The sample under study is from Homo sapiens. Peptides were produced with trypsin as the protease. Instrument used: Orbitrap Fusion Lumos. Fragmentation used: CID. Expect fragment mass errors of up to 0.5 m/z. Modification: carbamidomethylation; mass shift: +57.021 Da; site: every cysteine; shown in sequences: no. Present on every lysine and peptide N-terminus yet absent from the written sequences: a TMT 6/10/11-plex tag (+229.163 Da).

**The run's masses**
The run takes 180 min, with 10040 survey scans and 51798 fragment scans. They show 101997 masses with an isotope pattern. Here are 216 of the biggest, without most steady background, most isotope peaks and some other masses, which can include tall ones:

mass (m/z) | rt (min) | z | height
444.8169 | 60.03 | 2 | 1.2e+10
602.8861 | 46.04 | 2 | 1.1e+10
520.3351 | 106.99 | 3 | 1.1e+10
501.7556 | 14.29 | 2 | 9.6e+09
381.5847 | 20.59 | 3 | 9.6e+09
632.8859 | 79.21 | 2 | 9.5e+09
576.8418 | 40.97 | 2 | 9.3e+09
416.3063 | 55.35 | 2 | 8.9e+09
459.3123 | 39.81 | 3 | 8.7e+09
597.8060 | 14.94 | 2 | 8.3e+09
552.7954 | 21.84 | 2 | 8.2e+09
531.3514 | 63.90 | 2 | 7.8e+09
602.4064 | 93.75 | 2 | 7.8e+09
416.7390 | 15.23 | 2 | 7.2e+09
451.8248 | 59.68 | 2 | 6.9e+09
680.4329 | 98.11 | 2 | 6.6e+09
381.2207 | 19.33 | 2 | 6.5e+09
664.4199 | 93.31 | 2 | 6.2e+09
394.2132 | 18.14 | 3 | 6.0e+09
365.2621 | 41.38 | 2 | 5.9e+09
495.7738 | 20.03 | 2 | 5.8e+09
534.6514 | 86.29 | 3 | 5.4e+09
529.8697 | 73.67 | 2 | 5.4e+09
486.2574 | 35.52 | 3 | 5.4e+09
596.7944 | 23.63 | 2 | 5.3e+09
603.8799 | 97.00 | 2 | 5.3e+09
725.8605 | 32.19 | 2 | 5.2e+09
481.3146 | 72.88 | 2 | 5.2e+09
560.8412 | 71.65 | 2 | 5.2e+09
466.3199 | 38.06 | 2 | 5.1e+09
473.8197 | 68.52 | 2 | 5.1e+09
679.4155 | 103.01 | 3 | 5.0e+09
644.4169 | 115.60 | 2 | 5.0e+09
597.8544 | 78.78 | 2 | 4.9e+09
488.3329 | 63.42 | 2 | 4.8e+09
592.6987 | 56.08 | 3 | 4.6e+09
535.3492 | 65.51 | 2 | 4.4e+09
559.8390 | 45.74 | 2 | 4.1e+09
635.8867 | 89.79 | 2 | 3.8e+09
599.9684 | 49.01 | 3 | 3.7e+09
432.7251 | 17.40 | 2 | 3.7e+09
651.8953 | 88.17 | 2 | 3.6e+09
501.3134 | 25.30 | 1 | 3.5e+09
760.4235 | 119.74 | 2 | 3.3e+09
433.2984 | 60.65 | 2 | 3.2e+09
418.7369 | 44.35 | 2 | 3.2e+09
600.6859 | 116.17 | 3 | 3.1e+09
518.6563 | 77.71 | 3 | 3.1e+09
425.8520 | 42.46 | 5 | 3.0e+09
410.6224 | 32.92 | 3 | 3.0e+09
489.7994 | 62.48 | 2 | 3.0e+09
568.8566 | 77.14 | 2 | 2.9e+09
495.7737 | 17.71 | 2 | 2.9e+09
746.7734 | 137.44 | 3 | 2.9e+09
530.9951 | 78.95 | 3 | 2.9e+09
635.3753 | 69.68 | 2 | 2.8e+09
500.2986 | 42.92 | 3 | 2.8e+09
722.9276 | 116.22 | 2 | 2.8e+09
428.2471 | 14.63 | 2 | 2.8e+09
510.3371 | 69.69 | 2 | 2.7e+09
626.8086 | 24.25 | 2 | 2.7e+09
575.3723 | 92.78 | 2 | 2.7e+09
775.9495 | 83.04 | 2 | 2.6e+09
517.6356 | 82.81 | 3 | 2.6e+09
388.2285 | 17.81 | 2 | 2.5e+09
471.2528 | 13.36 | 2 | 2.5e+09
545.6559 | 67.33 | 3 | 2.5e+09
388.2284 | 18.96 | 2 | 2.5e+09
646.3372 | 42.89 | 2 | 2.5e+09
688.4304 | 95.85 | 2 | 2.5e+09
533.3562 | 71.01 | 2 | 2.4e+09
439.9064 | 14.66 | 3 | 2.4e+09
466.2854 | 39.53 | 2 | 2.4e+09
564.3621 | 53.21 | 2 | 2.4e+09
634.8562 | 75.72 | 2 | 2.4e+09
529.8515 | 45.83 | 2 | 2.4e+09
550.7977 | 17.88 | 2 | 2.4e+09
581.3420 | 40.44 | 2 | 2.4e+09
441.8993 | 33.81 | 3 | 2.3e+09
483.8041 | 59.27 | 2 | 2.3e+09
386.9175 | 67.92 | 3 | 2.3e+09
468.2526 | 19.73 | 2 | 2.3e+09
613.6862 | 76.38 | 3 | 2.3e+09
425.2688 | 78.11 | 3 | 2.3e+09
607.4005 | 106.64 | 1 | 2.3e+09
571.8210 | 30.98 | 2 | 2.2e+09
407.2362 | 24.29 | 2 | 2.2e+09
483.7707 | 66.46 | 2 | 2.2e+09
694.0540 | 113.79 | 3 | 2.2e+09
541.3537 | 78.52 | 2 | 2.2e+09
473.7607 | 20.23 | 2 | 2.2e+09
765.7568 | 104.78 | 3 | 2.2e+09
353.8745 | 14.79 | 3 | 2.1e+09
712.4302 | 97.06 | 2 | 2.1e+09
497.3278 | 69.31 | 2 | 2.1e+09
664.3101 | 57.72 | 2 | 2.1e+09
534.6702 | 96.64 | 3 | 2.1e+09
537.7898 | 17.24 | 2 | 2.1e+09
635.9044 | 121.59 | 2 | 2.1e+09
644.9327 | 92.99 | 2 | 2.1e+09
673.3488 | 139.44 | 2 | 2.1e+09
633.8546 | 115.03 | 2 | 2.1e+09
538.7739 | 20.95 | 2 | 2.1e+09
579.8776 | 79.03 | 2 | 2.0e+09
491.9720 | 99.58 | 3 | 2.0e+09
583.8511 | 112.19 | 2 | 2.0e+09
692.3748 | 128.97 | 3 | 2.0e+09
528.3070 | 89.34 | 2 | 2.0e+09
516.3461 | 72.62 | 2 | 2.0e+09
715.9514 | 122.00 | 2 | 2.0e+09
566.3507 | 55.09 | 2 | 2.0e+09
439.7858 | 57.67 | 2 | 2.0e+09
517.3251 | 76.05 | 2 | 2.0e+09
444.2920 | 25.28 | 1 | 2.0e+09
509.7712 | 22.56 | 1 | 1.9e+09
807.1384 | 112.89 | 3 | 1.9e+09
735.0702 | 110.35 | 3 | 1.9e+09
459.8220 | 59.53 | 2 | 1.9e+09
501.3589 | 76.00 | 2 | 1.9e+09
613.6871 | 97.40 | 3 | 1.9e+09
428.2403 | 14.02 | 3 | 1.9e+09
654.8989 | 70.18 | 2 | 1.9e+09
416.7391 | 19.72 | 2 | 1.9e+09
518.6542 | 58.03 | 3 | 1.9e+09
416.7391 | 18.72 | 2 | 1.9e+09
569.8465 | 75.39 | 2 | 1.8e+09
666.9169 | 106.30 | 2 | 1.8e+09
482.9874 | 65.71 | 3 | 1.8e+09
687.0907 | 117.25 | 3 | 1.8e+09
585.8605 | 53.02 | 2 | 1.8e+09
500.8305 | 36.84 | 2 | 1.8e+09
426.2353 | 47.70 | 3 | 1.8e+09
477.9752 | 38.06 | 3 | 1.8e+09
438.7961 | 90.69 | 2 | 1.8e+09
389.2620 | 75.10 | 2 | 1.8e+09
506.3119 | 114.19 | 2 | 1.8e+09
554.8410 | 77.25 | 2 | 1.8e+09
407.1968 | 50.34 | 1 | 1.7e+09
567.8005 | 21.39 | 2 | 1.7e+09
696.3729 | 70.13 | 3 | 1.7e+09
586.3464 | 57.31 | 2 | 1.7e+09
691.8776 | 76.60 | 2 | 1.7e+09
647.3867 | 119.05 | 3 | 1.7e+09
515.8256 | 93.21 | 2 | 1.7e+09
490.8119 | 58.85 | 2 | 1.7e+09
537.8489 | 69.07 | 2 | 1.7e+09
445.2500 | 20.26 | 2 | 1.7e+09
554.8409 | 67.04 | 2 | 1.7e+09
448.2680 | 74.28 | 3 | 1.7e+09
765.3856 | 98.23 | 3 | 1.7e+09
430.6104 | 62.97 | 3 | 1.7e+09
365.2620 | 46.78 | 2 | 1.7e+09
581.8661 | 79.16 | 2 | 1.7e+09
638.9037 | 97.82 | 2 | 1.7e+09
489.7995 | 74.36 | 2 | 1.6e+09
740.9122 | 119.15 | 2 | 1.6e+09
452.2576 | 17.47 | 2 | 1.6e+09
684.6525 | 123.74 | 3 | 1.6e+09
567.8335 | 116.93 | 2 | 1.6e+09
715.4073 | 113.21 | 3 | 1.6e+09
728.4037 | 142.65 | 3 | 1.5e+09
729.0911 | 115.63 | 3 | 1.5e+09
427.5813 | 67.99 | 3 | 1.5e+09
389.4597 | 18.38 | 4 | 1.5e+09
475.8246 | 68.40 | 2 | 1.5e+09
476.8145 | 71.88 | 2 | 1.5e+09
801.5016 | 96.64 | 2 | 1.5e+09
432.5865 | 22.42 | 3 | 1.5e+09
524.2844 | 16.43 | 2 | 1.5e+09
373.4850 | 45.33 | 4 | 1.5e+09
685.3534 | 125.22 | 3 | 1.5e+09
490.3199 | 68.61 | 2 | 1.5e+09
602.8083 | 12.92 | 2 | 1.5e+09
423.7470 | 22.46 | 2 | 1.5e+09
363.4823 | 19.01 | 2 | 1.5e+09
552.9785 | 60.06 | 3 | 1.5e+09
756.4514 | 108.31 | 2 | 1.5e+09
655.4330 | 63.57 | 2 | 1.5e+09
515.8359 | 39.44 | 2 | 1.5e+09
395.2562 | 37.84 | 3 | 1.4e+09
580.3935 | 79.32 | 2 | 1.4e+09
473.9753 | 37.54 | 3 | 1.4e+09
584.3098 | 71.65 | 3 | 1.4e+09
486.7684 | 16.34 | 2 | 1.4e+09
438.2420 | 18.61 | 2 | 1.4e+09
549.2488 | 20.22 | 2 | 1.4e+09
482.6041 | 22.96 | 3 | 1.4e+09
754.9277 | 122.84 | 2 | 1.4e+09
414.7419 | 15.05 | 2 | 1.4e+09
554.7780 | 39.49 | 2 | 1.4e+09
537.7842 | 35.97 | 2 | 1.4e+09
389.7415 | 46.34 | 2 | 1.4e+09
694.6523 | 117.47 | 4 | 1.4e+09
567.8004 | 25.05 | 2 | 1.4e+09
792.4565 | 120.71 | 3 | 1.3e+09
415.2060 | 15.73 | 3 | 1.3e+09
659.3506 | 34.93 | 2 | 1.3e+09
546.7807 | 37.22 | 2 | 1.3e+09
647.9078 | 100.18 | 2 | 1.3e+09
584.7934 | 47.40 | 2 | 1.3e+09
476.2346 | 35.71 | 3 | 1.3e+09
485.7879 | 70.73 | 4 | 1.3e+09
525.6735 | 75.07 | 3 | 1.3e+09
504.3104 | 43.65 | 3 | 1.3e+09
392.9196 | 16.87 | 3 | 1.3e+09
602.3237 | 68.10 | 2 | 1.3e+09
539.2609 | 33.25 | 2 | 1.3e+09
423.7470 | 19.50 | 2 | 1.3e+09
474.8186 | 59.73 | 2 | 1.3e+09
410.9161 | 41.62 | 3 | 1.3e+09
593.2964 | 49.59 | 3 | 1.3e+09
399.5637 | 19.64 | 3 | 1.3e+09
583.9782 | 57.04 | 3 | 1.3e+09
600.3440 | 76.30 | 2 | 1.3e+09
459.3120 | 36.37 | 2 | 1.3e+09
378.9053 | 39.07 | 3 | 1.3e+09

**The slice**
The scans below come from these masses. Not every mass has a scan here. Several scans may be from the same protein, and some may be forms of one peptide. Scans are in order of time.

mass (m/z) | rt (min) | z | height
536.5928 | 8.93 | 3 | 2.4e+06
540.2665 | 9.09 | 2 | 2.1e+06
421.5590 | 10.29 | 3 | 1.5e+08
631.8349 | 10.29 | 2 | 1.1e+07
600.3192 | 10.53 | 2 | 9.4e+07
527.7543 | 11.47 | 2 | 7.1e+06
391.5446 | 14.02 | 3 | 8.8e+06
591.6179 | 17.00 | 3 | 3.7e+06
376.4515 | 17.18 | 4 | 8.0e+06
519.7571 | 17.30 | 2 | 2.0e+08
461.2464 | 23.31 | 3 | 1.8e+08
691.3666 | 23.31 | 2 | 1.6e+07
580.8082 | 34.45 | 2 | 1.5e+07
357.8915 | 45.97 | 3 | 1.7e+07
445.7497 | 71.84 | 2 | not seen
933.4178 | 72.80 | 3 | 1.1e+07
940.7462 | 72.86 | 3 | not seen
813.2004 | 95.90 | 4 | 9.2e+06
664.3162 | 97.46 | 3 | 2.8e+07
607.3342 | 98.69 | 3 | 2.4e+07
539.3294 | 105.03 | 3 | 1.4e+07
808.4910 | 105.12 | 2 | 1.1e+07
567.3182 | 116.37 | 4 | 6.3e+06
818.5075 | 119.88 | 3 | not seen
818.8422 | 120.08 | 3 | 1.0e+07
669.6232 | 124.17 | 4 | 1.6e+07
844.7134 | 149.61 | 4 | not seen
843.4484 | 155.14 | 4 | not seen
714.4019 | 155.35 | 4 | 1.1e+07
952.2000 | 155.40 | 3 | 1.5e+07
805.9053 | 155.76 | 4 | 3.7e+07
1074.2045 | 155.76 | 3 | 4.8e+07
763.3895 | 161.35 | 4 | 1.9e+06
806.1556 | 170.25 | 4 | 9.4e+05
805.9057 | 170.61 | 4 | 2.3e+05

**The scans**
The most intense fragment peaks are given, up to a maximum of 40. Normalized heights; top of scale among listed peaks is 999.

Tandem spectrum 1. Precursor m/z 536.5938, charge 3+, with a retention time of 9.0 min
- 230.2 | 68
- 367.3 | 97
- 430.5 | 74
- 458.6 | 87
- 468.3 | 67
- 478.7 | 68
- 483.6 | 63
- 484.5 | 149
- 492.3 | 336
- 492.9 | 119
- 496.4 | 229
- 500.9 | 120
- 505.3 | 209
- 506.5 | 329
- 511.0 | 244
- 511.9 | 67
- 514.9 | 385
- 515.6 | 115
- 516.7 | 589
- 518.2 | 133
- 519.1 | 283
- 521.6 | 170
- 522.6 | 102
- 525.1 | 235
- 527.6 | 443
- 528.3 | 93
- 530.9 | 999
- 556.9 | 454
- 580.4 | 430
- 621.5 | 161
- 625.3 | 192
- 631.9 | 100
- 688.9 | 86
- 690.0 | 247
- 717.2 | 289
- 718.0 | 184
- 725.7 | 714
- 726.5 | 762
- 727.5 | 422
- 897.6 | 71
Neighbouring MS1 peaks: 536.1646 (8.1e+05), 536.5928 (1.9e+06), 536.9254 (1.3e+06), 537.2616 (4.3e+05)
Fragment assignments: b1 367.3 | a2 468.3 | b10^3+ 478.7 | y8^2+ 492.3 | b2 496.4 | b6^2+ 514.9 | prec-H2O^3+ 530.9 | y9^2+ 556.9 | y5 580.4 | y10^2+ 621.5 | b3 625.3 | b8^2+ 631.9 | b9^2+ 688.9 | b10^2+ 717.2
Shortlist:
  HEECSRPHNGR	firm
Source protein: THO complex subunit 6 (THOC6, Q86W42)

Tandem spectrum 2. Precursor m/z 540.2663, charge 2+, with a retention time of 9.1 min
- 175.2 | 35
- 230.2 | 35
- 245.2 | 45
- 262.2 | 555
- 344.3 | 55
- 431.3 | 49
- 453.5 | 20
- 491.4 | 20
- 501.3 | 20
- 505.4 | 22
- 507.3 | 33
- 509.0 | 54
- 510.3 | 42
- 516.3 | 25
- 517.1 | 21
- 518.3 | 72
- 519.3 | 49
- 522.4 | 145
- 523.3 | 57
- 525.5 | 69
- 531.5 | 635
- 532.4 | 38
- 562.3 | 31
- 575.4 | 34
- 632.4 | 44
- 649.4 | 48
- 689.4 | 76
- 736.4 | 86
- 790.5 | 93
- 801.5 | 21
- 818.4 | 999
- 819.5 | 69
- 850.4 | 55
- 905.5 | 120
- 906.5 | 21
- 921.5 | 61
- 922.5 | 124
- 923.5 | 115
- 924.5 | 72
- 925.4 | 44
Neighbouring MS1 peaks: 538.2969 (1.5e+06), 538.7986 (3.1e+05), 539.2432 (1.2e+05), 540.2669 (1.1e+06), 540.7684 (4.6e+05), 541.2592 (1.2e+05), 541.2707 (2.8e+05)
Fragment assignments: y1 175.2 | y2-NH3 245.2 | y2 262.2 | b1 344.3 | b2 431.3 | b3-NH3 501.3 | y5 505.4 | b3 518.3 | prec-H2O^2+ 531.5 | y6 562.3 | b4 575.4 | b5 632.4 | y7 649.4 | b6 689.4 | y8 736.4 | a7 790.5 | b7-NH3 801.5 | b7 818.4 | b7 M+1 819.5 | b8 905.5 | b8 M+1 906.5
Shortlist:
  NSSGGGESR	firm
Source protein: RNA-binding protein 15 (RBM15, Q96T37)

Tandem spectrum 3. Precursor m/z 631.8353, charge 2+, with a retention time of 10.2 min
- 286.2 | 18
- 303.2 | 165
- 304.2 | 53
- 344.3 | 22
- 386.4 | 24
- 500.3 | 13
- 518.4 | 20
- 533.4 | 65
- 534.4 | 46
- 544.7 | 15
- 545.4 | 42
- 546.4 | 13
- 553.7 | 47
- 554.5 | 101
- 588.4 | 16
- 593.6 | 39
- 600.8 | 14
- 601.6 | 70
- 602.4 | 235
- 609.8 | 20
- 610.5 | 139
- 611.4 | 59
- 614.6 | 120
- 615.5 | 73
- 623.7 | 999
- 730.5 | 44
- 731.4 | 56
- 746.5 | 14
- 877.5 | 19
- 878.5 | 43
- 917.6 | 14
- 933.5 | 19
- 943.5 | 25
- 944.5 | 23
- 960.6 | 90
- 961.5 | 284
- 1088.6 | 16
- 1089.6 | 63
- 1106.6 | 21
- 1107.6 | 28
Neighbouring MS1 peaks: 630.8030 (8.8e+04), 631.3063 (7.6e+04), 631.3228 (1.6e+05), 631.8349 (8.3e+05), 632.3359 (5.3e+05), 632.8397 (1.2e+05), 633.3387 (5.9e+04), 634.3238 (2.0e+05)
Fragment assignments: y2 303.2 | b1 386.4 | b2 500.3 | y4 533.4 | b3 601.6 | prec-NH3^2+ 623.7 | b4 730.5 | b6-NH3 943.5 | b6 960.6 | b7 1088.6
Shortlist:
  RNTETEQR	firm
Source protein: Unconventional myosin-VI (MYO6, Q9UM54)

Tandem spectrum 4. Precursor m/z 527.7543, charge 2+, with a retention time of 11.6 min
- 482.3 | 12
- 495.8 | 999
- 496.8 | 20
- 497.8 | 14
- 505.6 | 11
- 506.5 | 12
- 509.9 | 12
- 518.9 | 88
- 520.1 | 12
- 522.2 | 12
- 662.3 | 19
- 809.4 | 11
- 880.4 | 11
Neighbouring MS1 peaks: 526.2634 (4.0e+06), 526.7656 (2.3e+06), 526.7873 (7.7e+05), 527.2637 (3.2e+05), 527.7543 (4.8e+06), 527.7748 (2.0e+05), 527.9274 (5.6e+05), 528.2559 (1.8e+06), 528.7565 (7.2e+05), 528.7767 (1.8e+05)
Fragment assignments: prec-H2O^2+ 518.9
Shortlist:
  SSEEM(ox)AR	good
Source protein: Translation initiation factor eIF2B subunit beta (EIF2B2, P49770)

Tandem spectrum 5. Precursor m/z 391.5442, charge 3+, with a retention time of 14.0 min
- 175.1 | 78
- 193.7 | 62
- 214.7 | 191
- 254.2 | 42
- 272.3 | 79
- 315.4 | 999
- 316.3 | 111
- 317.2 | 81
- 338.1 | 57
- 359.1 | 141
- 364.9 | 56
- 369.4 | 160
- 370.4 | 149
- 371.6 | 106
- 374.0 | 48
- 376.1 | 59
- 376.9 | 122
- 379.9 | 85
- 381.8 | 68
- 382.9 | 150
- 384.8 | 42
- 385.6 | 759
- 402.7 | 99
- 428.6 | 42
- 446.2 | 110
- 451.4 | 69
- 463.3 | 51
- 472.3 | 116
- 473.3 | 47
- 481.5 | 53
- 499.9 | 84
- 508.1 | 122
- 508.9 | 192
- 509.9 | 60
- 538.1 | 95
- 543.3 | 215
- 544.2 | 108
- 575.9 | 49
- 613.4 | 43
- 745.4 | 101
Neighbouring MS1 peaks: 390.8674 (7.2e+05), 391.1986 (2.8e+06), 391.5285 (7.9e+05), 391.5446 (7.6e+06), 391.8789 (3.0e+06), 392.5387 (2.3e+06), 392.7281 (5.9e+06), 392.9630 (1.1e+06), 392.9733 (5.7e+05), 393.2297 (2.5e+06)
Fragment assignments: y1 175.1 | y3^2+ 214.7 | y2-H2O 254.2 | y5^2+ or b4^2+ 315.4 | prec-H2O^3+ 385.6 | b6^2+ 451.4 | b7^2+ 499.9 | y4 or b3 543.3 | b5 745.4
Shortlist:
  SPESDRPR	firm
Source protein: RNA-binding protein 15 (RBM15, Q96T37)

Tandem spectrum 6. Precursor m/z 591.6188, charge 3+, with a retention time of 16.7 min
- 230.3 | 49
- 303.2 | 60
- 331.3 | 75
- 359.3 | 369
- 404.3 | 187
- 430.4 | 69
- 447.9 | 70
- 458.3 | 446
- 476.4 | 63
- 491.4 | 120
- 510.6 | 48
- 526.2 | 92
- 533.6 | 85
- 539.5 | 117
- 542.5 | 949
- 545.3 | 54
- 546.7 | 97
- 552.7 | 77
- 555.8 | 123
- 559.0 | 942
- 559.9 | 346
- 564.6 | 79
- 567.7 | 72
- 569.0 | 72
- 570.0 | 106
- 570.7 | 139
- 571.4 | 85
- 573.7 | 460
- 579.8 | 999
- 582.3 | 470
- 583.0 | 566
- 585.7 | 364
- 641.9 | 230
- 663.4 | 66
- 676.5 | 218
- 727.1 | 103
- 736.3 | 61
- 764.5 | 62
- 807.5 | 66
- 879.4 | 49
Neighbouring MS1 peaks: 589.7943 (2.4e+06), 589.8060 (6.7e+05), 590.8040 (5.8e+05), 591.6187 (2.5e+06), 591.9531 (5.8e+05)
Fragment assignments: y2 303.2 | y3 or b2 404.3 | b8^2+ 447.9 | y4 or b3 491.4 | b10-H2O^2+ or y11-NH3^2+ 546.7 | b10^2+ 555.8 | b11-H2O^2+ 582.3 | prec-H2O^3+ 585.7 | y13^2+ or b12^2+ 641.9 | y6 663.4 | b13-H2O^2+ or y14-H2O^2+ 676.5 | b14-H2O^2+ 727.1 | y7 764.5 | b7 807.5 | y8 879.4
Shortlist:
  SSSSSAASDTATSTQR	firm
Source protein: RNA-binding protein 15 (RBM15, Q96T37)

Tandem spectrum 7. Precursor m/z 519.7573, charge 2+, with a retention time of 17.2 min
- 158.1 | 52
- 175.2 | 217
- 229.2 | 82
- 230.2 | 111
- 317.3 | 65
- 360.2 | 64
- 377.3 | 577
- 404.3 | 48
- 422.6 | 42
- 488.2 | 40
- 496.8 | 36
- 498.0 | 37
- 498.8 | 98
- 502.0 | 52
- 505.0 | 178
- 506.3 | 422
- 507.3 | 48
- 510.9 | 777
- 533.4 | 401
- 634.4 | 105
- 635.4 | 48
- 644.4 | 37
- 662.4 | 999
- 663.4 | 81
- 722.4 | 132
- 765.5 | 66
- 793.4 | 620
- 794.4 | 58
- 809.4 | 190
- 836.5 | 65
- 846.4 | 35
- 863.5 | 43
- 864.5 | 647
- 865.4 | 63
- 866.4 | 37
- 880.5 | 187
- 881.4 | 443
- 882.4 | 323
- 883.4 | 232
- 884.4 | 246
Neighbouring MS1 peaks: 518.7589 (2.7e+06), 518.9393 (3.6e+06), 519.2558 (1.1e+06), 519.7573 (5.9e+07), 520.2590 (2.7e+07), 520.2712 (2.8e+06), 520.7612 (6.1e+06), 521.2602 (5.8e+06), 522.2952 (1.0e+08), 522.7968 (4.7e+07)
Fragment assignments: y1-NH3 158.1 | y1 175.2 | y2-NH3 229.2 | b1 317.3 | y3-NH3 360.2 | y3 377.3 | b2 404.3 | y4 506.3 | y4 M+1 507.3 | prec-H2O^2+ 510.9 | b3 533.4 | a4 634.4 | b4-H2O 644.4 | b4 662.4 | b4 M+1 663.4 | y6 722.4 | a5 765.5 | b5 793.4 | b5 M+1 794.4 | a6 836.5 | b6-H2O 846.4 | b6 864.5 | b6 M+1 865.4
Shortlist:
  SSEEMAR	firm
Source protein: Translation initiation factor eIF2B subunit beta (EIF2B2, P49770)

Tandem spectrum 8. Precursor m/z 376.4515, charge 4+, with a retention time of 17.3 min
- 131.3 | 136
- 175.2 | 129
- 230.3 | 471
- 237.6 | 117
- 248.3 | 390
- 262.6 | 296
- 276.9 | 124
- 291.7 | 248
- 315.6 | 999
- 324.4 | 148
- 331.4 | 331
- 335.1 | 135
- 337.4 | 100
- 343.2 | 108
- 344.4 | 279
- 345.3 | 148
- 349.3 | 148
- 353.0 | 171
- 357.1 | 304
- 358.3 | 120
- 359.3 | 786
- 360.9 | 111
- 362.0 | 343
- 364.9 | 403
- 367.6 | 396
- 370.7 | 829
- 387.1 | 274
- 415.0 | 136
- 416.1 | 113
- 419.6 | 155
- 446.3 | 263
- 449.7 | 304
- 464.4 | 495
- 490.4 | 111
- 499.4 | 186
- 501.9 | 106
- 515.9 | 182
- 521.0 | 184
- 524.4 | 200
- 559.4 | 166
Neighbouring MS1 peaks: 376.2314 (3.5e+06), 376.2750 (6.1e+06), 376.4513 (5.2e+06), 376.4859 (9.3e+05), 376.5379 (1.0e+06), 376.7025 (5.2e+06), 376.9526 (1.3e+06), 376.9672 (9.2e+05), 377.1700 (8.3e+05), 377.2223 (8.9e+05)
Fragment assignments: y1 175.2 | b4^2+ 337.4 | y3 349.3 | y4 446.3 | y9^2+ 501.9 | y5 559.4
Shortlist:
  DRGDRDLPSSR	fair
Source protein: RNA-binding protein 15 (RBM15, Q96T37), if the peptide is right

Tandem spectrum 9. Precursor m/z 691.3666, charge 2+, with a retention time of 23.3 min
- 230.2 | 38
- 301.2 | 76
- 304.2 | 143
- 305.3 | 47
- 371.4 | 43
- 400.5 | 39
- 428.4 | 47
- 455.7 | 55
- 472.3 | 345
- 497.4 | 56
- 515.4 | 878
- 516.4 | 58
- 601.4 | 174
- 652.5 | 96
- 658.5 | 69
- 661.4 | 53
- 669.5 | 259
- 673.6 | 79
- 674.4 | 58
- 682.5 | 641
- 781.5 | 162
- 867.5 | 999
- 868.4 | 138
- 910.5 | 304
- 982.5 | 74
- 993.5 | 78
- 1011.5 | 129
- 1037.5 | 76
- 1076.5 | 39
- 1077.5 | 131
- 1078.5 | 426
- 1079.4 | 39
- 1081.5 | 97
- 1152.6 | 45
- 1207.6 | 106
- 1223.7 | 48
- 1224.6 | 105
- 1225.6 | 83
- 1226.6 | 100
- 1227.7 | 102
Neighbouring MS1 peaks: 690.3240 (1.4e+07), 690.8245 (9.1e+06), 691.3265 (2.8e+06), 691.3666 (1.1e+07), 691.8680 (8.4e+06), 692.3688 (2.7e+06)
Fragment assignments: b1 301.2 | y3 371.4 | b2 400.5 | y4 472.3 | b3 515.4 | b3 M+1 516.4 | y5 601.4 | b4 652.5 | prec-H2O^2+ 682.5 | b5 781.5 | y7 867.5 | y7 M+1 868.4 | b6 910.5 | y8 982.5 | b7-H2O 993.5 | b7 1011.5 | y9 1081.5 | b9 1207.6
Shortlist:
  AVDHEETPVR	firm
Source protein: Discoidin, CUB and LCCL domain-containing protein 2 (DCBLD2, Q96PD2)

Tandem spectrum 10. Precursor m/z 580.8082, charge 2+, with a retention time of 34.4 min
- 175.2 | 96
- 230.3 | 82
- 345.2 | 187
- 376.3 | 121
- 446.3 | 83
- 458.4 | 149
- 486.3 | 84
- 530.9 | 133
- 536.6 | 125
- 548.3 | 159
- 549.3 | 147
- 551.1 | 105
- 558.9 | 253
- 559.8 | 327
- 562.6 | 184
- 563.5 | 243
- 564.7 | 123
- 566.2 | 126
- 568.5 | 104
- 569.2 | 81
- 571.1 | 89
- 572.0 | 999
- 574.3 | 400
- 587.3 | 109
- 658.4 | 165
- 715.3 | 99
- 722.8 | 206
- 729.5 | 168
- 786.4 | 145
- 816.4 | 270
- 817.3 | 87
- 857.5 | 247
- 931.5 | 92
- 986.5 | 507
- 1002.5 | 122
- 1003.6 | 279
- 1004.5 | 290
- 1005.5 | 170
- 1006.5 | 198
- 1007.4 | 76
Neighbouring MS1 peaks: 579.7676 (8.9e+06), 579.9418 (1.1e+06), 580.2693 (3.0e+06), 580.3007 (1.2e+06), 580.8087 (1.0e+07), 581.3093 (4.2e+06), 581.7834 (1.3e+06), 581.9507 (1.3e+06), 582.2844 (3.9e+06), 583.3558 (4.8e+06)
Fragment assignments: y1 175.2 | b1 345.2 | b2 458.4 | y5-NH3 486.3 | prec-H2O^2+ 572.0 | y6 574.3 | b3 587.3 | b4 658.4 | b5 729.5 | b6 786.4 | y8 816.4 | y8 M+1 817.3 | b7 857.5 | b8 986.5
Shortlist:
  DLEAAGAER	firm
Source protein: G protein-regulated inducer of neurite outgrowth 1 (GPRIN1, Q7Z2K8)

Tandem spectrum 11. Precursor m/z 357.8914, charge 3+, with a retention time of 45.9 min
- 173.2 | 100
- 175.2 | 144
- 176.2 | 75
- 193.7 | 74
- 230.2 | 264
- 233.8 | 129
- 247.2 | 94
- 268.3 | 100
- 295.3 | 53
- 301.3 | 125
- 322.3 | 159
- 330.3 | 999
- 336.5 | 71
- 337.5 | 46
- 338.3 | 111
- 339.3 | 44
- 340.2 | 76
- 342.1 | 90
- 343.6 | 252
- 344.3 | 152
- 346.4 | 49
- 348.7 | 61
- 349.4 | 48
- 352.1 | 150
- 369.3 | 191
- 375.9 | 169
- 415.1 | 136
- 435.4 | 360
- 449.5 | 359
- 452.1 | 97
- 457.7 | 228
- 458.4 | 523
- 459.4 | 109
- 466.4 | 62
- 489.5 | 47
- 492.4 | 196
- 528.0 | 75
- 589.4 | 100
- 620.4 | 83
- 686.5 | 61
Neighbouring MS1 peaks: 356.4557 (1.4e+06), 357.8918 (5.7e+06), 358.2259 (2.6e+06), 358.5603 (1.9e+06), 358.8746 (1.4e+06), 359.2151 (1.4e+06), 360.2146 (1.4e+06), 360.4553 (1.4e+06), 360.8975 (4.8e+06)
Fragment assignments: y1 175.2 | b1^2+ 193.7 | y5^2+ 295.3 | y2 322.3 | prec-H2O^3+ 352.1 | b5^2+ 375.9 | y3 435.4 | b6^2+ 449.5 | b2-NH3 466.4 | y4 492.4 | y5 589.4 | y6 686.5
Shortlist:
  RPPGLFR	firm
Source protein: G protein-regulated inducer of neurite outgrowth 1 (GPRIN1, Q7Z2K8)

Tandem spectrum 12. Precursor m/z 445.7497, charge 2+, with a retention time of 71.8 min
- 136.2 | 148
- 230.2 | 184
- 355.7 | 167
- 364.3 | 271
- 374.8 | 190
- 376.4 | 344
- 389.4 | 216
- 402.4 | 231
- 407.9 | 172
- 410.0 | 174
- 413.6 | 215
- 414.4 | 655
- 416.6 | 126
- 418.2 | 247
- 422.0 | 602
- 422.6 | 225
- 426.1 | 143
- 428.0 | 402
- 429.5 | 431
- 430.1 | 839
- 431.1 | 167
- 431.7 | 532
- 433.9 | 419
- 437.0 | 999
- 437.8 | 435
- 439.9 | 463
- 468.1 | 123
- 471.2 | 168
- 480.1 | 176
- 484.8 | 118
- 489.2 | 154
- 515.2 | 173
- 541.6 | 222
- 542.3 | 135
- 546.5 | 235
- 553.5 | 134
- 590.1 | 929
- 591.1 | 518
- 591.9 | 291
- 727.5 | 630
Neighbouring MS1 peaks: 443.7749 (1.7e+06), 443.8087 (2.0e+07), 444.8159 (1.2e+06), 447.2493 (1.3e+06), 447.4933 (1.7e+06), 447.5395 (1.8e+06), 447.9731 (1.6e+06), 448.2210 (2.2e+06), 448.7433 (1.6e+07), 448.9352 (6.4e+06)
Fragment assignments: no assignments
Shortlist: no confident match

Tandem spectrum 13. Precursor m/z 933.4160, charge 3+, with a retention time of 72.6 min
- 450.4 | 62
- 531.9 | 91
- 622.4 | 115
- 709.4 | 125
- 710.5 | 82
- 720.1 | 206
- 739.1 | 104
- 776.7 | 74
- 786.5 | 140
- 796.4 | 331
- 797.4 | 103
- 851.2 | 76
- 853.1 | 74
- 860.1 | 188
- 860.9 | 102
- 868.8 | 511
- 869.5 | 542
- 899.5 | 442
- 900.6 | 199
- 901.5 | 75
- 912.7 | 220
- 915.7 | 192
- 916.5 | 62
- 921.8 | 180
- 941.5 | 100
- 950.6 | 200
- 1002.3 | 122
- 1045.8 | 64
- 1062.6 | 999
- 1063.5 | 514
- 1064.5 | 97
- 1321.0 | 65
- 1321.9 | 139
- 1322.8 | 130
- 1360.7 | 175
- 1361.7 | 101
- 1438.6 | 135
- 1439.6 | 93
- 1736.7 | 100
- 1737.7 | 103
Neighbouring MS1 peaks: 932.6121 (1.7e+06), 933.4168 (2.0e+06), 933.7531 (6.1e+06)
Fragment assignments: b6^2+ 450.4 | b7^2+ 531.9 | y6 622.4 | y7 709.4 | y14^2+ 720.1 | y15^2+ 776.7 | b5 786.5 | y8 796.4 | y8 M+1 797.4 | y17-H2O^2+ 860.1 | y17^2+ 868.8 | b6 899.5 | b6 M+1 900.6 | y18-H2O^2+ 941.5 | y18^2+ 950.6 | b16^2+ 1002.3 | b17^2+ 1045.8 | b7 1062.6 | b7 M+1 1063.5 | b10 1360.7 | b10 M+1 1361.7 | y14 1438.6 | y14 M+1 1439.6 | y17 1736.7 | y17 M+1 1737.7
Shortlist:
  TNPEDIYPSNPTDDDVSSGSSSER	good
Source protein: CD44 antigen (CD44, P16070)

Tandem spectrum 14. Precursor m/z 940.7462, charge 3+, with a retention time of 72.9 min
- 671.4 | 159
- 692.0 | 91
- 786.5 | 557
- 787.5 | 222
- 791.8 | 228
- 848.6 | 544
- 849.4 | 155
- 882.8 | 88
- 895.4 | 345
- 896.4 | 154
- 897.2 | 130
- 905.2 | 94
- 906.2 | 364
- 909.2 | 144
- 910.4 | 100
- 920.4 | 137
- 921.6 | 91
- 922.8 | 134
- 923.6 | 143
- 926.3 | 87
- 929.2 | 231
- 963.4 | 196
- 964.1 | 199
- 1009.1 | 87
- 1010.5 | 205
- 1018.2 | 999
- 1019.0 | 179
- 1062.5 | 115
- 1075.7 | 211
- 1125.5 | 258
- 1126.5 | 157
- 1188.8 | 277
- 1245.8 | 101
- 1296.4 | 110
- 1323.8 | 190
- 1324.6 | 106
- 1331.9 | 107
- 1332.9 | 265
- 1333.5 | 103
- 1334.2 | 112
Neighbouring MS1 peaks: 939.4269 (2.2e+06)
Fragment assignments: b4 671.4 | b5 786.5 | b5 M+1 787.5 | b13^2+ 848.6 | y9 895.4 | y9 M+1 896.4 | b14^2+ 906.2 | y10 1010.5 | y19^2+ 1018.2 | y20^2+ 1075.7 | y11 1125.5 | y11 M+1 1126.5 | y22^2+ 1188.8 | y23^2+ 1245.8 | b23^2+ 1323.8
Shortlist:
  TNPEDIYPSNPTDDDVSSGSSSER with a sodium ion in place of a proton (+21.982 Da) (unlocalised)	tentative
Source protein: CD44 antigen (CD44, P16070), if the peptide is right

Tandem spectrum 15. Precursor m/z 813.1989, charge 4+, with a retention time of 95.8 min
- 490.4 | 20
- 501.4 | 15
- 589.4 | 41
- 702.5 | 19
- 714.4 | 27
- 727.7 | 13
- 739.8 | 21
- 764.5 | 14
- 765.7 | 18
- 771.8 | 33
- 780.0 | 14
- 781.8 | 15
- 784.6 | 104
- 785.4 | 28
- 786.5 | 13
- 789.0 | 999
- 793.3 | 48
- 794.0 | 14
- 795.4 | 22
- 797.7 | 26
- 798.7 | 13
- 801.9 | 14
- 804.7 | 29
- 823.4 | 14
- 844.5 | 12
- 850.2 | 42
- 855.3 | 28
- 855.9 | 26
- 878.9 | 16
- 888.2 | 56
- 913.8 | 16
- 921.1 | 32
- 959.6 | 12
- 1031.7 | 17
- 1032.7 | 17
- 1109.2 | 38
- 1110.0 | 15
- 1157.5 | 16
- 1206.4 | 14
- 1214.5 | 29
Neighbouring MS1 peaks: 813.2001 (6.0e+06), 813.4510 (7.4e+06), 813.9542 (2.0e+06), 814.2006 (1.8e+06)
Fragment assignments: y2 490.4 | y3 589.4 | prec-H3PO4^4+ 789.0
Shortlist:
  KPSGLNGEASKS(ph)QEMVHLVNK	speculative
  KPSGLNGEAS(ph)KSQEMVHLVNK	speculative
Same sequence; the site is what is uncertain.
Source protein: CD44 antigen (CD44, P16070), if the peptide is right

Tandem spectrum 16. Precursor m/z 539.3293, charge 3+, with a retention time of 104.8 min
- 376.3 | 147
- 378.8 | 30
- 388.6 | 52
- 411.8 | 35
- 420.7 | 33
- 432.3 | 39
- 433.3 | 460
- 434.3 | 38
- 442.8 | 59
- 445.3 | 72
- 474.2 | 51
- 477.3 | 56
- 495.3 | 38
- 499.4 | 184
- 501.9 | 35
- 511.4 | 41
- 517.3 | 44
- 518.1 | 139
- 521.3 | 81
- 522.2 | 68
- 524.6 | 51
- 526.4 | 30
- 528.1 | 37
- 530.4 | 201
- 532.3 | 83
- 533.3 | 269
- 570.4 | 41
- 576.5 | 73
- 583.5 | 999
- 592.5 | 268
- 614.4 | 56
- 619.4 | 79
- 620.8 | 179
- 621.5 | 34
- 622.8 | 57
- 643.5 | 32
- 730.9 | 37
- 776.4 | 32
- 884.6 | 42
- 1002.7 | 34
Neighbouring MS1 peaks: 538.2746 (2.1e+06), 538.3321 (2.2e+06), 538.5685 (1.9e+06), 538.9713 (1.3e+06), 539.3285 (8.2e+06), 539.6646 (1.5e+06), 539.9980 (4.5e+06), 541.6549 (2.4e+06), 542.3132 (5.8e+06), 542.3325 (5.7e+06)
Fragment assignments: y1 376.3 | b5^2+ 378.8 | y2 433.3 | y2 M+1 434.3 | b6^2+ 442.8 | b7^2+ 499.4 | b3 530.4 | y3 532.3 | prec-H2O^3+ 533.3 | b9-H2O^2+ 583.5 | b9^2+ 592.5 | y4 619.4 | b10^2+ 620.8 | b4 643.5 | b6 884.6
Shortlist:
  NGEILQISVGK	firm
Source protein: Thioredoxin-related transmembrane protein 4 (TMX4, Q9H1E5)

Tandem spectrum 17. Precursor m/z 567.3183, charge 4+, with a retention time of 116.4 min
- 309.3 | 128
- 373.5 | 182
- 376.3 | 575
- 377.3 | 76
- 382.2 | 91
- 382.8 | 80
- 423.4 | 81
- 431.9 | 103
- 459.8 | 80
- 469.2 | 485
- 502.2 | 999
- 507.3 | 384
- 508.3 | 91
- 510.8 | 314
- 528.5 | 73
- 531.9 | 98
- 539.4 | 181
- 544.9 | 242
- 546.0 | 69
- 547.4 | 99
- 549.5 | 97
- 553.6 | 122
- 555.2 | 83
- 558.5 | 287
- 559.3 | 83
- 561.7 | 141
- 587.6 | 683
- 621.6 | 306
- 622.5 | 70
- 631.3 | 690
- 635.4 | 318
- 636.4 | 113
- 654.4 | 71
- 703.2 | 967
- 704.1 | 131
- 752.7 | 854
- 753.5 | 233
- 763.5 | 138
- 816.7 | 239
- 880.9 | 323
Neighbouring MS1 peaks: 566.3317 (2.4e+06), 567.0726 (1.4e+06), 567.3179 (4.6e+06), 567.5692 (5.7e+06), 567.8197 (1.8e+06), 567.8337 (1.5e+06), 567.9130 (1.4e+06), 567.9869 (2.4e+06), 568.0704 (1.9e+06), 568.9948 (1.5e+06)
Fragment assignments: y1 376.3 | y1 M+1 377.3 | y4^2+ 382.2 | y5^2+ 431.9 | y2 507.3 | y2 M+1 508.3 | b7^2+ 528.5 | b8^2+ 621.6 | y3 635.4 | y3 M+1 636.4 | b9^2+ 703.2 | b10^2+ 752.7 | y4 763.5 | b11^2+ 816.7 | b12^2+ 880.9
Shortlist:
  RPTFVPQWYVQQMK	firm
Source protein: Zinc finger CCCH-type antiviral protein 1 (ZC3HAV1, Q7Z2W4)

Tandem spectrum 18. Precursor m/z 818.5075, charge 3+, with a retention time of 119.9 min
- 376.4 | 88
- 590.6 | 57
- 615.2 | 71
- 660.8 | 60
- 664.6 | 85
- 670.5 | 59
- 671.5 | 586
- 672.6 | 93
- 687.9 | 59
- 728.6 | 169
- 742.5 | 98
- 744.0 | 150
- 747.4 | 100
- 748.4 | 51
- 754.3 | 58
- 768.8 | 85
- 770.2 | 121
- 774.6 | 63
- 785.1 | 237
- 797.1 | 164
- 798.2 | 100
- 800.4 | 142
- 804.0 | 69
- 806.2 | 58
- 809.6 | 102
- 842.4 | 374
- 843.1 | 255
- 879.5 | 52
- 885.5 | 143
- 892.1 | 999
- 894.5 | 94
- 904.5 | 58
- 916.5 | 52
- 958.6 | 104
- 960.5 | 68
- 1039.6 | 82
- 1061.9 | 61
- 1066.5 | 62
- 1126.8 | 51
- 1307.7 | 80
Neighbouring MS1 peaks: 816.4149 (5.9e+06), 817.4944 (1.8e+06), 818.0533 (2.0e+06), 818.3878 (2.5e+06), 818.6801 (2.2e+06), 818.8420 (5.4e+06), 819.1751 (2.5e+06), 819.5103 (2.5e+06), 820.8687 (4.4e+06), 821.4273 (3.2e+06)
Fragment assignments: y1 376.4 | b7^2+ 615.2 | b8^2+ 664.6 | y4 671.5 | y4 M+1 672.6 | b9^2+ 728.6 | y5 770.2 | b10^2+ 785.1 | b11^2+ 842.4 | y6 885.5 | b12^2+ 892.1 | b4 904.5 | b15^2+ 1039.6 | y8 1126.8
Shortlist:
  KSMVPVQVQLDVPVVK	firm
Source protein: Regulator of chromosome condensation (RCC1, P18754)

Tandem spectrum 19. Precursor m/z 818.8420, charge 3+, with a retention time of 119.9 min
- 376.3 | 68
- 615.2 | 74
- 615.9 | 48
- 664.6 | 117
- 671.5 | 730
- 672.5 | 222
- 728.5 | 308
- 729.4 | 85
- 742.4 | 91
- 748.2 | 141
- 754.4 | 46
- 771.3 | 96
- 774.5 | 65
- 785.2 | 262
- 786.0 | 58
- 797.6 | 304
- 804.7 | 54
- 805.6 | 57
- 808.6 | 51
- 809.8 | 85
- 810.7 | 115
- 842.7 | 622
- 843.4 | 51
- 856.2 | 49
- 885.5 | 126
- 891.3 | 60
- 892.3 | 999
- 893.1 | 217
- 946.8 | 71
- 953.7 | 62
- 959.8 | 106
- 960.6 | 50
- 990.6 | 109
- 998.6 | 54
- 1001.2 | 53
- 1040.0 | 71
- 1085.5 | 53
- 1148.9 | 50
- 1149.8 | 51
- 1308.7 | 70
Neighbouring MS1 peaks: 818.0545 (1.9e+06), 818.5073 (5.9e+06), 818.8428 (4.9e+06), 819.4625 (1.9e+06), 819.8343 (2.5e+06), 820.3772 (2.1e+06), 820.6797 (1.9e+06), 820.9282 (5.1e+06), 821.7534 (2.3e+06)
Fragment assignments: y1 376.3 | b7^2+ 615.2 | b8^2+ 664.6 | y4 671.5 | y4 M+1 672.5 | b9^2+ 728.5 | b10^2+ 785.2 | b3 805.6 | b11^2+ 842.7 | y6 885.5 | b12^2+ 892.3 | b14^2+ 990.6 | y7 998.6 | b15^2+ 1040.0
Shortlist:
  KSMVPVQVQLDVPVVK as its M+1 isotope	firm
Source protein: Regulator of chromosome condensation (RCC1, P18754)

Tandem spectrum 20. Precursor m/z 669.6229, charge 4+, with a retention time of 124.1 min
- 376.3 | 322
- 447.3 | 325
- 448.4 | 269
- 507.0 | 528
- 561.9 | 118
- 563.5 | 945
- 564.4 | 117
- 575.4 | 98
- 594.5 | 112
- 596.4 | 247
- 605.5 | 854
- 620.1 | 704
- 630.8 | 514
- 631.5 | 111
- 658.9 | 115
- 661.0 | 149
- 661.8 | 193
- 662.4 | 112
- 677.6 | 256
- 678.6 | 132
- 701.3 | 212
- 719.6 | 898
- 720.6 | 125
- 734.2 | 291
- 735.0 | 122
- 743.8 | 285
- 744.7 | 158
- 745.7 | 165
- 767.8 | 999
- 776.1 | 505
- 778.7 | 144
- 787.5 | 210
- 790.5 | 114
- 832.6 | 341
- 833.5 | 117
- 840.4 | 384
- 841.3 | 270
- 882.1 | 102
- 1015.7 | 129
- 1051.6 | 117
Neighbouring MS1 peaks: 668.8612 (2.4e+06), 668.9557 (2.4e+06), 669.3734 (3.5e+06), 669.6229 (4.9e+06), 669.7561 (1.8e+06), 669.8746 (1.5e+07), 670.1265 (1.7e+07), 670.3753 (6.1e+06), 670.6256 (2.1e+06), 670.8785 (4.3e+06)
Fragment assignments: y1 376.3 | y2 447.3 | b9^2+ 507.0 | b10^2+ 563.5 | y3 575.4 | y10^2+ 594.5 | b11^2+ 620.1 | y12^2+ 719.6 | y13^2+ 776.1 | y6 or y14^2+ 832.6 | y15^2+ 882.1 | b19^2+ 1015.7
Shortlist:
  LVGQGASAVLLDLPNSGGEAQAK with a sodium ion in place of a proton (+21.982 Da) (unlocalised)	tentative
Source protein: 3-hydroxyacyl-CoA dehydrogenase type-2 (HSD17B10, Q99714), if the peptide is right

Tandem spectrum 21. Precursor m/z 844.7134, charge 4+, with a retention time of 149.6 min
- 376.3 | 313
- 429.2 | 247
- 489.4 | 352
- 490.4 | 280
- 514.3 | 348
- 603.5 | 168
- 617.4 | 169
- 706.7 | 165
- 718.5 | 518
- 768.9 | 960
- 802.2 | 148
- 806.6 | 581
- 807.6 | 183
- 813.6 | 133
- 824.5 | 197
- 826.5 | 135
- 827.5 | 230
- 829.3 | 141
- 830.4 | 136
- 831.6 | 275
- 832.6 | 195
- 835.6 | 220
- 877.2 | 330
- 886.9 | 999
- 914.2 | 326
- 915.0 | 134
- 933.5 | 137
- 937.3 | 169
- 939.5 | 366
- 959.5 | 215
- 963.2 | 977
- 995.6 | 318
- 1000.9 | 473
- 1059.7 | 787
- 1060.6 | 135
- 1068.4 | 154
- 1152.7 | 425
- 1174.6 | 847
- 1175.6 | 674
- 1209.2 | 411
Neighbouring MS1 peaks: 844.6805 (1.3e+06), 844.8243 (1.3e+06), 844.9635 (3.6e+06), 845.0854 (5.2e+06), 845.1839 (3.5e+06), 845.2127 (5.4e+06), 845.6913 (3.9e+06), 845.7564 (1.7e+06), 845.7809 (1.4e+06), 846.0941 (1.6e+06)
Fragment assignments: y1 376.3 | y3 603.5 | y4 718.5 | y5-H2O 813.6 | y5 831.6 | b13^2+ 914.2 | y6 959.5 | b14^2+ 995.6 | b15^2+ 1059.7 | b16^2+ 1152.7 | b17^2+ 1209.2
Shortlist:
  KPGPPWAAFATDEYQWLQIDLNK	good
Source protein: Discoidin, CUB and LCCL domain-containing protein 2 (DCBLD2, Q96PD2)

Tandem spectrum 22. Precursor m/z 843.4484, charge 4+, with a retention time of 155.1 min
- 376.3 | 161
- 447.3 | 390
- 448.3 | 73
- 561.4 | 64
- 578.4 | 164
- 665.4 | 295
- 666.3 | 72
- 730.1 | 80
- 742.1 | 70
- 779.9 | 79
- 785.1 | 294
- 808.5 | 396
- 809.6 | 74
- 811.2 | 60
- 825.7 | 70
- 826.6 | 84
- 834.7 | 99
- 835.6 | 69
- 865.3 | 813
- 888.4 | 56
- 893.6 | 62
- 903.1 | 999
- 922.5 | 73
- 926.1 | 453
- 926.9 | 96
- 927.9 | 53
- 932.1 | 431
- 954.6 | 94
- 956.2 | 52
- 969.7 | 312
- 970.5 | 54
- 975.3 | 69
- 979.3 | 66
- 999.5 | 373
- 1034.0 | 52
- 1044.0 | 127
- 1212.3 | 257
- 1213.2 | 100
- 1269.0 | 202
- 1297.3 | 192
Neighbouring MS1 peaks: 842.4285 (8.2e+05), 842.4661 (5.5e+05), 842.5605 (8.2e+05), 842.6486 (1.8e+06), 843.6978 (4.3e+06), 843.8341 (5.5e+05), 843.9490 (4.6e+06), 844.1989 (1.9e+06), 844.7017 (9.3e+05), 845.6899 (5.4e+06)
Fragment assignments: y1 376.3 | y2 447.3 | y2 M+1 448.3 | y3 578.4 | y4 665.4 | y4 M+1 666.3 | b19^3+ 785.1 | b20^3+ 808.5 | b22^3+ 865.3 | b23^3+ 903.1 | b15^2+ 922.5 | b24^3+ 932.1 | b16^2+ 979.3 | b26^3+ 999.5 | b20^2+ 1212.3 | b21^2+ 1269.0 | b22^2+ 1297.3
Shortlist:
  AADHLEALAAIEDFFLEHEALGISMAK	firm
Source protein: Translation initiation factor eIF2B subunit epsilon (EIF2B5, Q13144)

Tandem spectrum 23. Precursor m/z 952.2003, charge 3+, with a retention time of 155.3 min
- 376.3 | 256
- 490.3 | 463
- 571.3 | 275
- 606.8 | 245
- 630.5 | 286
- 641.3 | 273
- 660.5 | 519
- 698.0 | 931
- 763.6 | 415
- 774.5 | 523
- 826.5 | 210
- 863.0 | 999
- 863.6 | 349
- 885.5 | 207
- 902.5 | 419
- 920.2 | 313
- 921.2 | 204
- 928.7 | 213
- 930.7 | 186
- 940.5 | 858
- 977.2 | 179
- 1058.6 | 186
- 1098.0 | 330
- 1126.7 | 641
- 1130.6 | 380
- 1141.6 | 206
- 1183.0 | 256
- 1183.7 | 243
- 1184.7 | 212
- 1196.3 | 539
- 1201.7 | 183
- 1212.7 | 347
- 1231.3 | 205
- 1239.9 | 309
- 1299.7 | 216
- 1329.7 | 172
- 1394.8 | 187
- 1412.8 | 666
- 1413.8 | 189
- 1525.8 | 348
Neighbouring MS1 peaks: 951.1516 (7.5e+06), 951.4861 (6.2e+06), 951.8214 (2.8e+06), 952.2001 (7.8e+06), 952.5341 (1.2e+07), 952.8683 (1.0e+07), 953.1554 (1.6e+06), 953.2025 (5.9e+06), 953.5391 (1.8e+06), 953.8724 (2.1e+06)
Fragment assignments: y1 376.3 | y2 490.3 | b9^2+ 571.3 | b4 630.5 | b11-H2O^2+ 641.3 | y4 660.5 | b12-H2O^2+ 698.0 | b13^2+ 763.6 | y5 774.5 | b6 826.5 | b15^2+ 863.0 | y6-NH3 or a7 885.5 | y6 902.5 | b16^2+ 920.2 | b17^2+ 977.2 | b19^2+ 1098.0 | b20^2+ 1126.7 | y8 1130.6 | b9 1141.6 | b21^2+ 1183.0 | y9 1201.7 | b10 1212.7 | b22-H2O^2+ 1231.3 | b11 1299.7 | y10 1329.7 | b12-H2O 1394.8 | b12 1412.8 | b12 M+1 1413.8 | b13 1525.8
Shortlist:
  ASELPVSEVASILQADLQNGLNK	firm
Source protein: Calcium-transporting ATPase type 2C member 1 (ATP2C1, P98194)

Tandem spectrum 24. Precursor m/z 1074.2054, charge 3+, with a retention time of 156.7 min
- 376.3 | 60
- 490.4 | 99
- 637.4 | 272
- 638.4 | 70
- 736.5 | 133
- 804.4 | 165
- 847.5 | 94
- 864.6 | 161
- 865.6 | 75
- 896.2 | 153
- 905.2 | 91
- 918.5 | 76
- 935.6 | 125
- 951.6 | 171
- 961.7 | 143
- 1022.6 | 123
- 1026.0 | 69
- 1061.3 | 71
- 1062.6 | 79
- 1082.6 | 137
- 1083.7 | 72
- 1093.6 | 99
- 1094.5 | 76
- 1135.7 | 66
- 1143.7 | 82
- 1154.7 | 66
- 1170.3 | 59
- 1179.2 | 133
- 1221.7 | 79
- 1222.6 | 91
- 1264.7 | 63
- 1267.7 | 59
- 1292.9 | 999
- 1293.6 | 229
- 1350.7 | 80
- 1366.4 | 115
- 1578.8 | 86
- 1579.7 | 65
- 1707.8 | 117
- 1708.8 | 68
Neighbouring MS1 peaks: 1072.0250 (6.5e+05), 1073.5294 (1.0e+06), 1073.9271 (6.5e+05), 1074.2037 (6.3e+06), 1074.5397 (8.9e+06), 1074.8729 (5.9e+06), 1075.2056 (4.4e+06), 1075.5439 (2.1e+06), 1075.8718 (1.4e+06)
Fragment assignments: y1 376.3 | y2 490.4 | y3 637.4 | y3 M+1 638.4 | y4 736.5 | b5 804.4 | y5-NH3 847.5 | y5 864.6 | y5 M+1 865.6 | b14-H2O^2+ 896.2 | b14^2+ 905.2 | y6-NH3 918.5 | y6 935.6 | b6 951.6 | b15-H2O^2+ 961.7 | b7 1022.6 | b17-H2O^2+ 1061.3 | y7 1082.6 | y7 M+1 1083.7 | b8 1093.6 | b8 M+1 1094.5 | b18^2+ 1143.7 | b19-H2O^2+ 1170.3 | b19^2+ 1179.2 | b9 1221.7 | y9-NH3 1264.7 | b21^2+ 1292.9 | b10 1350.7 | b22^2+ 1366.4 | b12 1578.8 | b12 M+1 1579.7 | b13 1707.8 | b13 M+1 1708.8
Shortlist:
  TDVCVFAAQEDLETMQAFAQVFNK	firm
Source protein: eIF5-mimic protein 2 (BZW1, Q7L1Q6)

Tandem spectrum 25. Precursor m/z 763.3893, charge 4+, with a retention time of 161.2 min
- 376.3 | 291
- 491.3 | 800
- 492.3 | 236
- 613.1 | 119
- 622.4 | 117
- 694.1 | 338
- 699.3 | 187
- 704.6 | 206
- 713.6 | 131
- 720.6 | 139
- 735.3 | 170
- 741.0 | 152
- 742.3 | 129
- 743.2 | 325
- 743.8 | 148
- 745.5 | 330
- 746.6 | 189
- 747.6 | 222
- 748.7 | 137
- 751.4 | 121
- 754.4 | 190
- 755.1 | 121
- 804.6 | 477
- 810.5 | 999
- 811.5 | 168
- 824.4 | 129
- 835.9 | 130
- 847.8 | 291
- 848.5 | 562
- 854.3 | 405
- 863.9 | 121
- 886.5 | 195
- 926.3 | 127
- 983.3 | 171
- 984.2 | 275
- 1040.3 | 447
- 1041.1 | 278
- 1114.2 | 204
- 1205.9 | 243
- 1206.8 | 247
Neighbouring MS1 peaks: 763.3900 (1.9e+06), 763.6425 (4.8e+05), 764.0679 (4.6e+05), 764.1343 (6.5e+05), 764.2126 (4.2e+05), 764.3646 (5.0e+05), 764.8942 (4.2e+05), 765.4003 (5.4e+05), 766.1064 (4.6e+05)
Fragment assignments: y1 376.3 | y2 491.3 | y2 M+1 492.3 | y3 622.4 | b12^2+ 720.6 | y5 824.4 | b16^2+ 926.3 | b17^2+ 983.3 | b18^2+ 1040.3
Shortlist:
  ASGEMASAQYITAALRDLFDSMDK as its M+1 isotope	good
Source protein: Ubiquitin carboxyl-terminal hydrolase 14 (USP14, P54578)

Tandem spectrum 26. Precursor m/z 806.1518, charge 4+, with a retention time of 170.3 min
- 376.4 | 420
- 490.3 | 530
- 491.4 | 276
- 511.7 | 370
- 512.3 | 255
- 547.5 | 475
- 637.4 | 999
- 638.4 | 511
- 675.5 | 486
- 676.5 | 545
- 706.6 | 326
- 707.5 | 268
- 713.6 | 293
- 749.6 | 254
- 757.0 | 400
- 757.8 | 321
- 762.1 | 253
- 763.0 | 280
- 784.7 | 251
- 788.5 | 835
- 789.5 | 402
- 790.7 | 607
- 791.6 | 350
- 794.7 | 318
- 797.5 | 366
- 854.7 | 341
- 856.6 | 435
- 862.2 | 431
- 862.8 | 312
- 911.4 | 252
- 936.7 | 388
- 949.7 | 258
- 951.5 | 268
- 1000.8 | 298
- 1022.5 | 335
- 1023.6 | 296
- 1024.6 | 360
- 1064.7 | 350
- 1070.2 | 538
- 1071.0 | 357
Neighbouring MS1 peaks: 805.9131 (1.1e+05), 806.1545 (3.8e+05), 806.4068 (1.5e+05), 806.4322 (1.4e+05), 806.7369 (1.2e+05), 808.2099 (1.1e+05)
Fragment assignments: y1 376.4 | y2 490.3 | y3 637.4 | y3 M+1 638.4 | b13^2+ 854.7 | y14^2+ or y6 936.7 | b6 951.5 | y15^2+ 1000.8 | b7 1022.5 | b17^2+ 1070.2
Shortlist:
  TDVCVFAAQEDLETMQAFAQ(deam)VFNK	tentative
  TDVCVFAAQEDLETMQAFAQVFN(deam)K	speculative
  TDVCVFAAQ(deam)EDLETMQAFAQVFNK	speculative
  TDVCVFAAQEDLETMQ(deam)AFAQVFNK	speculative
Same sequence; the site is what is uncertain.
Source protein: eIF5-mimic protein 2 (BZW1, Q7L1Q6)

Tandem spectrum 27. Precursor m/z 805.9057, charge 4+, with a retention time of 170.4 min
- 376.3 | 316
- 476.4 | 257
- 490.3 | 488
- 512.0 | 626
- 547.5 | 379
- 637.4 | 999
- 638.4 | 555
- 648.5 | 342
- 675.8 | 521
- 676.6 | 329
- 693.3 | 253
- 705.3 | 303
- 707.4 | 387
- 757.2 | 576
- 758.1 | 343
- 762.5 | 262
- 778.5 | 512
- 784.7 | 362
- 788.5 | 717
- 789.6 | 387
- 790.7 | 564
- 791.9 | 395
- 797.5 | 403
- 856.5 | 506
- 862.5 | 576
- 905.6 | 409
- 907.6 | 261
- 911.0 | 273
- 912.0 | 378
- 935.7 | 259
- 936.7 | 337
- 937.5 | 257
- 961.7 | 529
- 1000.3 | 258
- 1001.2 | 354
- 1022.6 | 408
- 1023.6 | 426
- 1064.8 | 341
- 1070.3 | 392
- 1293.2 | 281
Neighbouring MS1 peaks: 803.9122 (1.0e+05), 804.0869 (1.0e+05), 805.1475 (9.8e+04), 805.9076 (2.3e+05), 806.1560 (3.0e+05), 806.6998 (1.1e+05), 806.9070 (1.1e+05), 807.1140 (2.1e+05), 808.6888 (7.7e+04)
Same neutral mass as scan 24, in a different charge state, but 14 min later. Recurring here: scan 24's b7, y1, y2, y3 and y6.
Fragment assignments: y1 376.3 | b6^2+ 476.4 | y2 490.3 | y3 637.4 | y3 M+1 638.4 | b4 705.3 | y6 935.7 | y15^2+ 1000.3 | b7 1022.6 | y16^2+ 1064.8 | b17^2+ 1070.3
Shortlist:
  TDVCVFAAQEDLETMQAFAQVFNK	good
Source protein: eIF5-mimic protein 2 (BZW1, Q7L1Q6)

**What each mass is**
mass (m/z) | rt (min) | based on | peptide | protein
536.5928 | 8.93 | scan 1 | HEECSRPHNGR | THOC6
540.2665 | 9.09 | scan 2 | NSSGGGESR | RBM15
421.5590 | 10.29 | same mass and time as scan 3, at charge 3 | RNTETEQR | MYO6
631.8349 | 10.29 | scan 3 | RNTETEQR | MYO6
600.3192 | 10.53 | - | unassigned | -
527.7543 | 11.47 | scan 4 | SSEEM(ox)AR | EIF2B2
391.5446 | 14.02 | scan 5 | SPESDRPR | RBM15
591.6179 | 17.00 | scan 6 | SSSSSAASDTATSTQR | RBM15
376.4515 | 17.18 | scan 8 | DRGDRDLPSSR (uncertain) | RBM15, if the peptide is right
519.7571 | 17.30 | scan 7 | SSEEMAR | EIF2B2
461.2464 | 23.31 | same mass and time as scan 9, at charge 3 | AVDHEETPVR | DCBLD2
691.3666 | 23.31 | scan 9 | AVDHEETPVR | DCBLD2
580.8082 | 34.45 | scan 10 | DLEAAGAER | GPRIN1
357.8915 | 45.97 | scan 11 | RPPGLFR | GPRIN1
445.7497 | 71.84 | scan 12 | unassigned | -
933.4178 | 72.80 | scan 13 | TNPEDIYPSNPTDDDVSSGSSSER | CD44
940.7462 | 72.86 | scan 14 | TNPEDIYPSNPTDDDVSSGSSSER plus a sodium ion in place of a proton (+21.982 Da), site not determined (only a guess) | CD44, if the peptide is right
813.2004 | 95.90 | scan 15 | KPSGLNGEASKS(ph)QEMVHLVNK (only a guess) | CD44, if the peptide is right
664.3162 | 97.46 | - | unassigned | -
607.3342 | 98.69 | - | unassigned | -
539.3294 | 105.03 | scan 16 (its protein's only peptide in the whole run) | NGEILQISVGK | TMX4 (rests on one peptide)
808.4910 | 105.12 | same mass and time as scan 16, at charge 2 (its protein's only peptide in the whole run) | NGEILQISVGK | TMX4 (rests on one peptide)
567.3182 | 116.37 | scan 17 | RPTFVPQWYVQQMK | ZC3HAV1
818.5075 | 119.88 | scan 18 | KSMVPVQVQLDVPVVK | RCC1
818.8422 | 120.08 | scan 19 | KSMVPVQVQLDVPVVK as its M+1 isotope | RCC1
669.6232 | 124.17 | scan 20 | LVGQGASAVLLDLPNSGGEAQAK and a sodium ion in place of a proton (+21.982 Da), position not fixed by the fragments (only a guess) | HSD17B10, if the peptide is right
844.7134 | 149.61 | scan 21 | KPGPPWAAFATDEYQWLQIDLNK | DCBLD2
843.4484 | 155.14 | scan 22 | AADHLEALAAIEDFFLEHEALGISMAK | EIF2B5
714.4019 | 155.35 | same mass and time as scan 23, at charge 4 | ASELPVSEVASILQADLQNGLNK | ATP2C1
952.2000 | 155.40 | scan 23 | ASELPVSEVASILQADLQNGLNK | ATP2C1
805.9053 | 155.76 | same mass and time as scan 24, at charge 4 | TDVCVFAAQEDLETMQAFAQVFNK | BZW1
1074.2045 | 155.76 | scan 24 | TDVCVFAAQEDLETMQAFAQVFNK | BZW1
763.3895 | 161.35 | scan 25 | ASGEMASAQYITAALRDLFDSMDK as its M+1 isotope | USP14
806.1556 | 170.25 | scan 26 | TDVCVFAAQEDLETMQAFAQ(deam)VFNK (site uncertain) | BZW1
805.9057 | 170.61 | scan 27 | TDVCVFAAQEDLETMQAFAQVFNK | BZW1

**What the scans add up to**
- Scans 2, 5 and 6: 3 peptides of RNA-binding protein 15 (RBM15, Q96T37). These scans cover residues 133-141, 656-663 and 871-886 of its 977 residues. Scan 8 may belong here too.
- Scans 9 and 21: 2 peptides of Discoidin, CUB and LCCL domain-containing protein 2 (DCBLD2, Q96PD2). These scans cover residues 335-357 and 587-596 of its 775 residues.
- Scans 10 and 11: 2 peptides of G protein-regulated inducer of neurite outgrowth 1 (GPRIN1, Q7Z2K8). These scans cover residues 767-775 and 982-988 of its 1008 residues.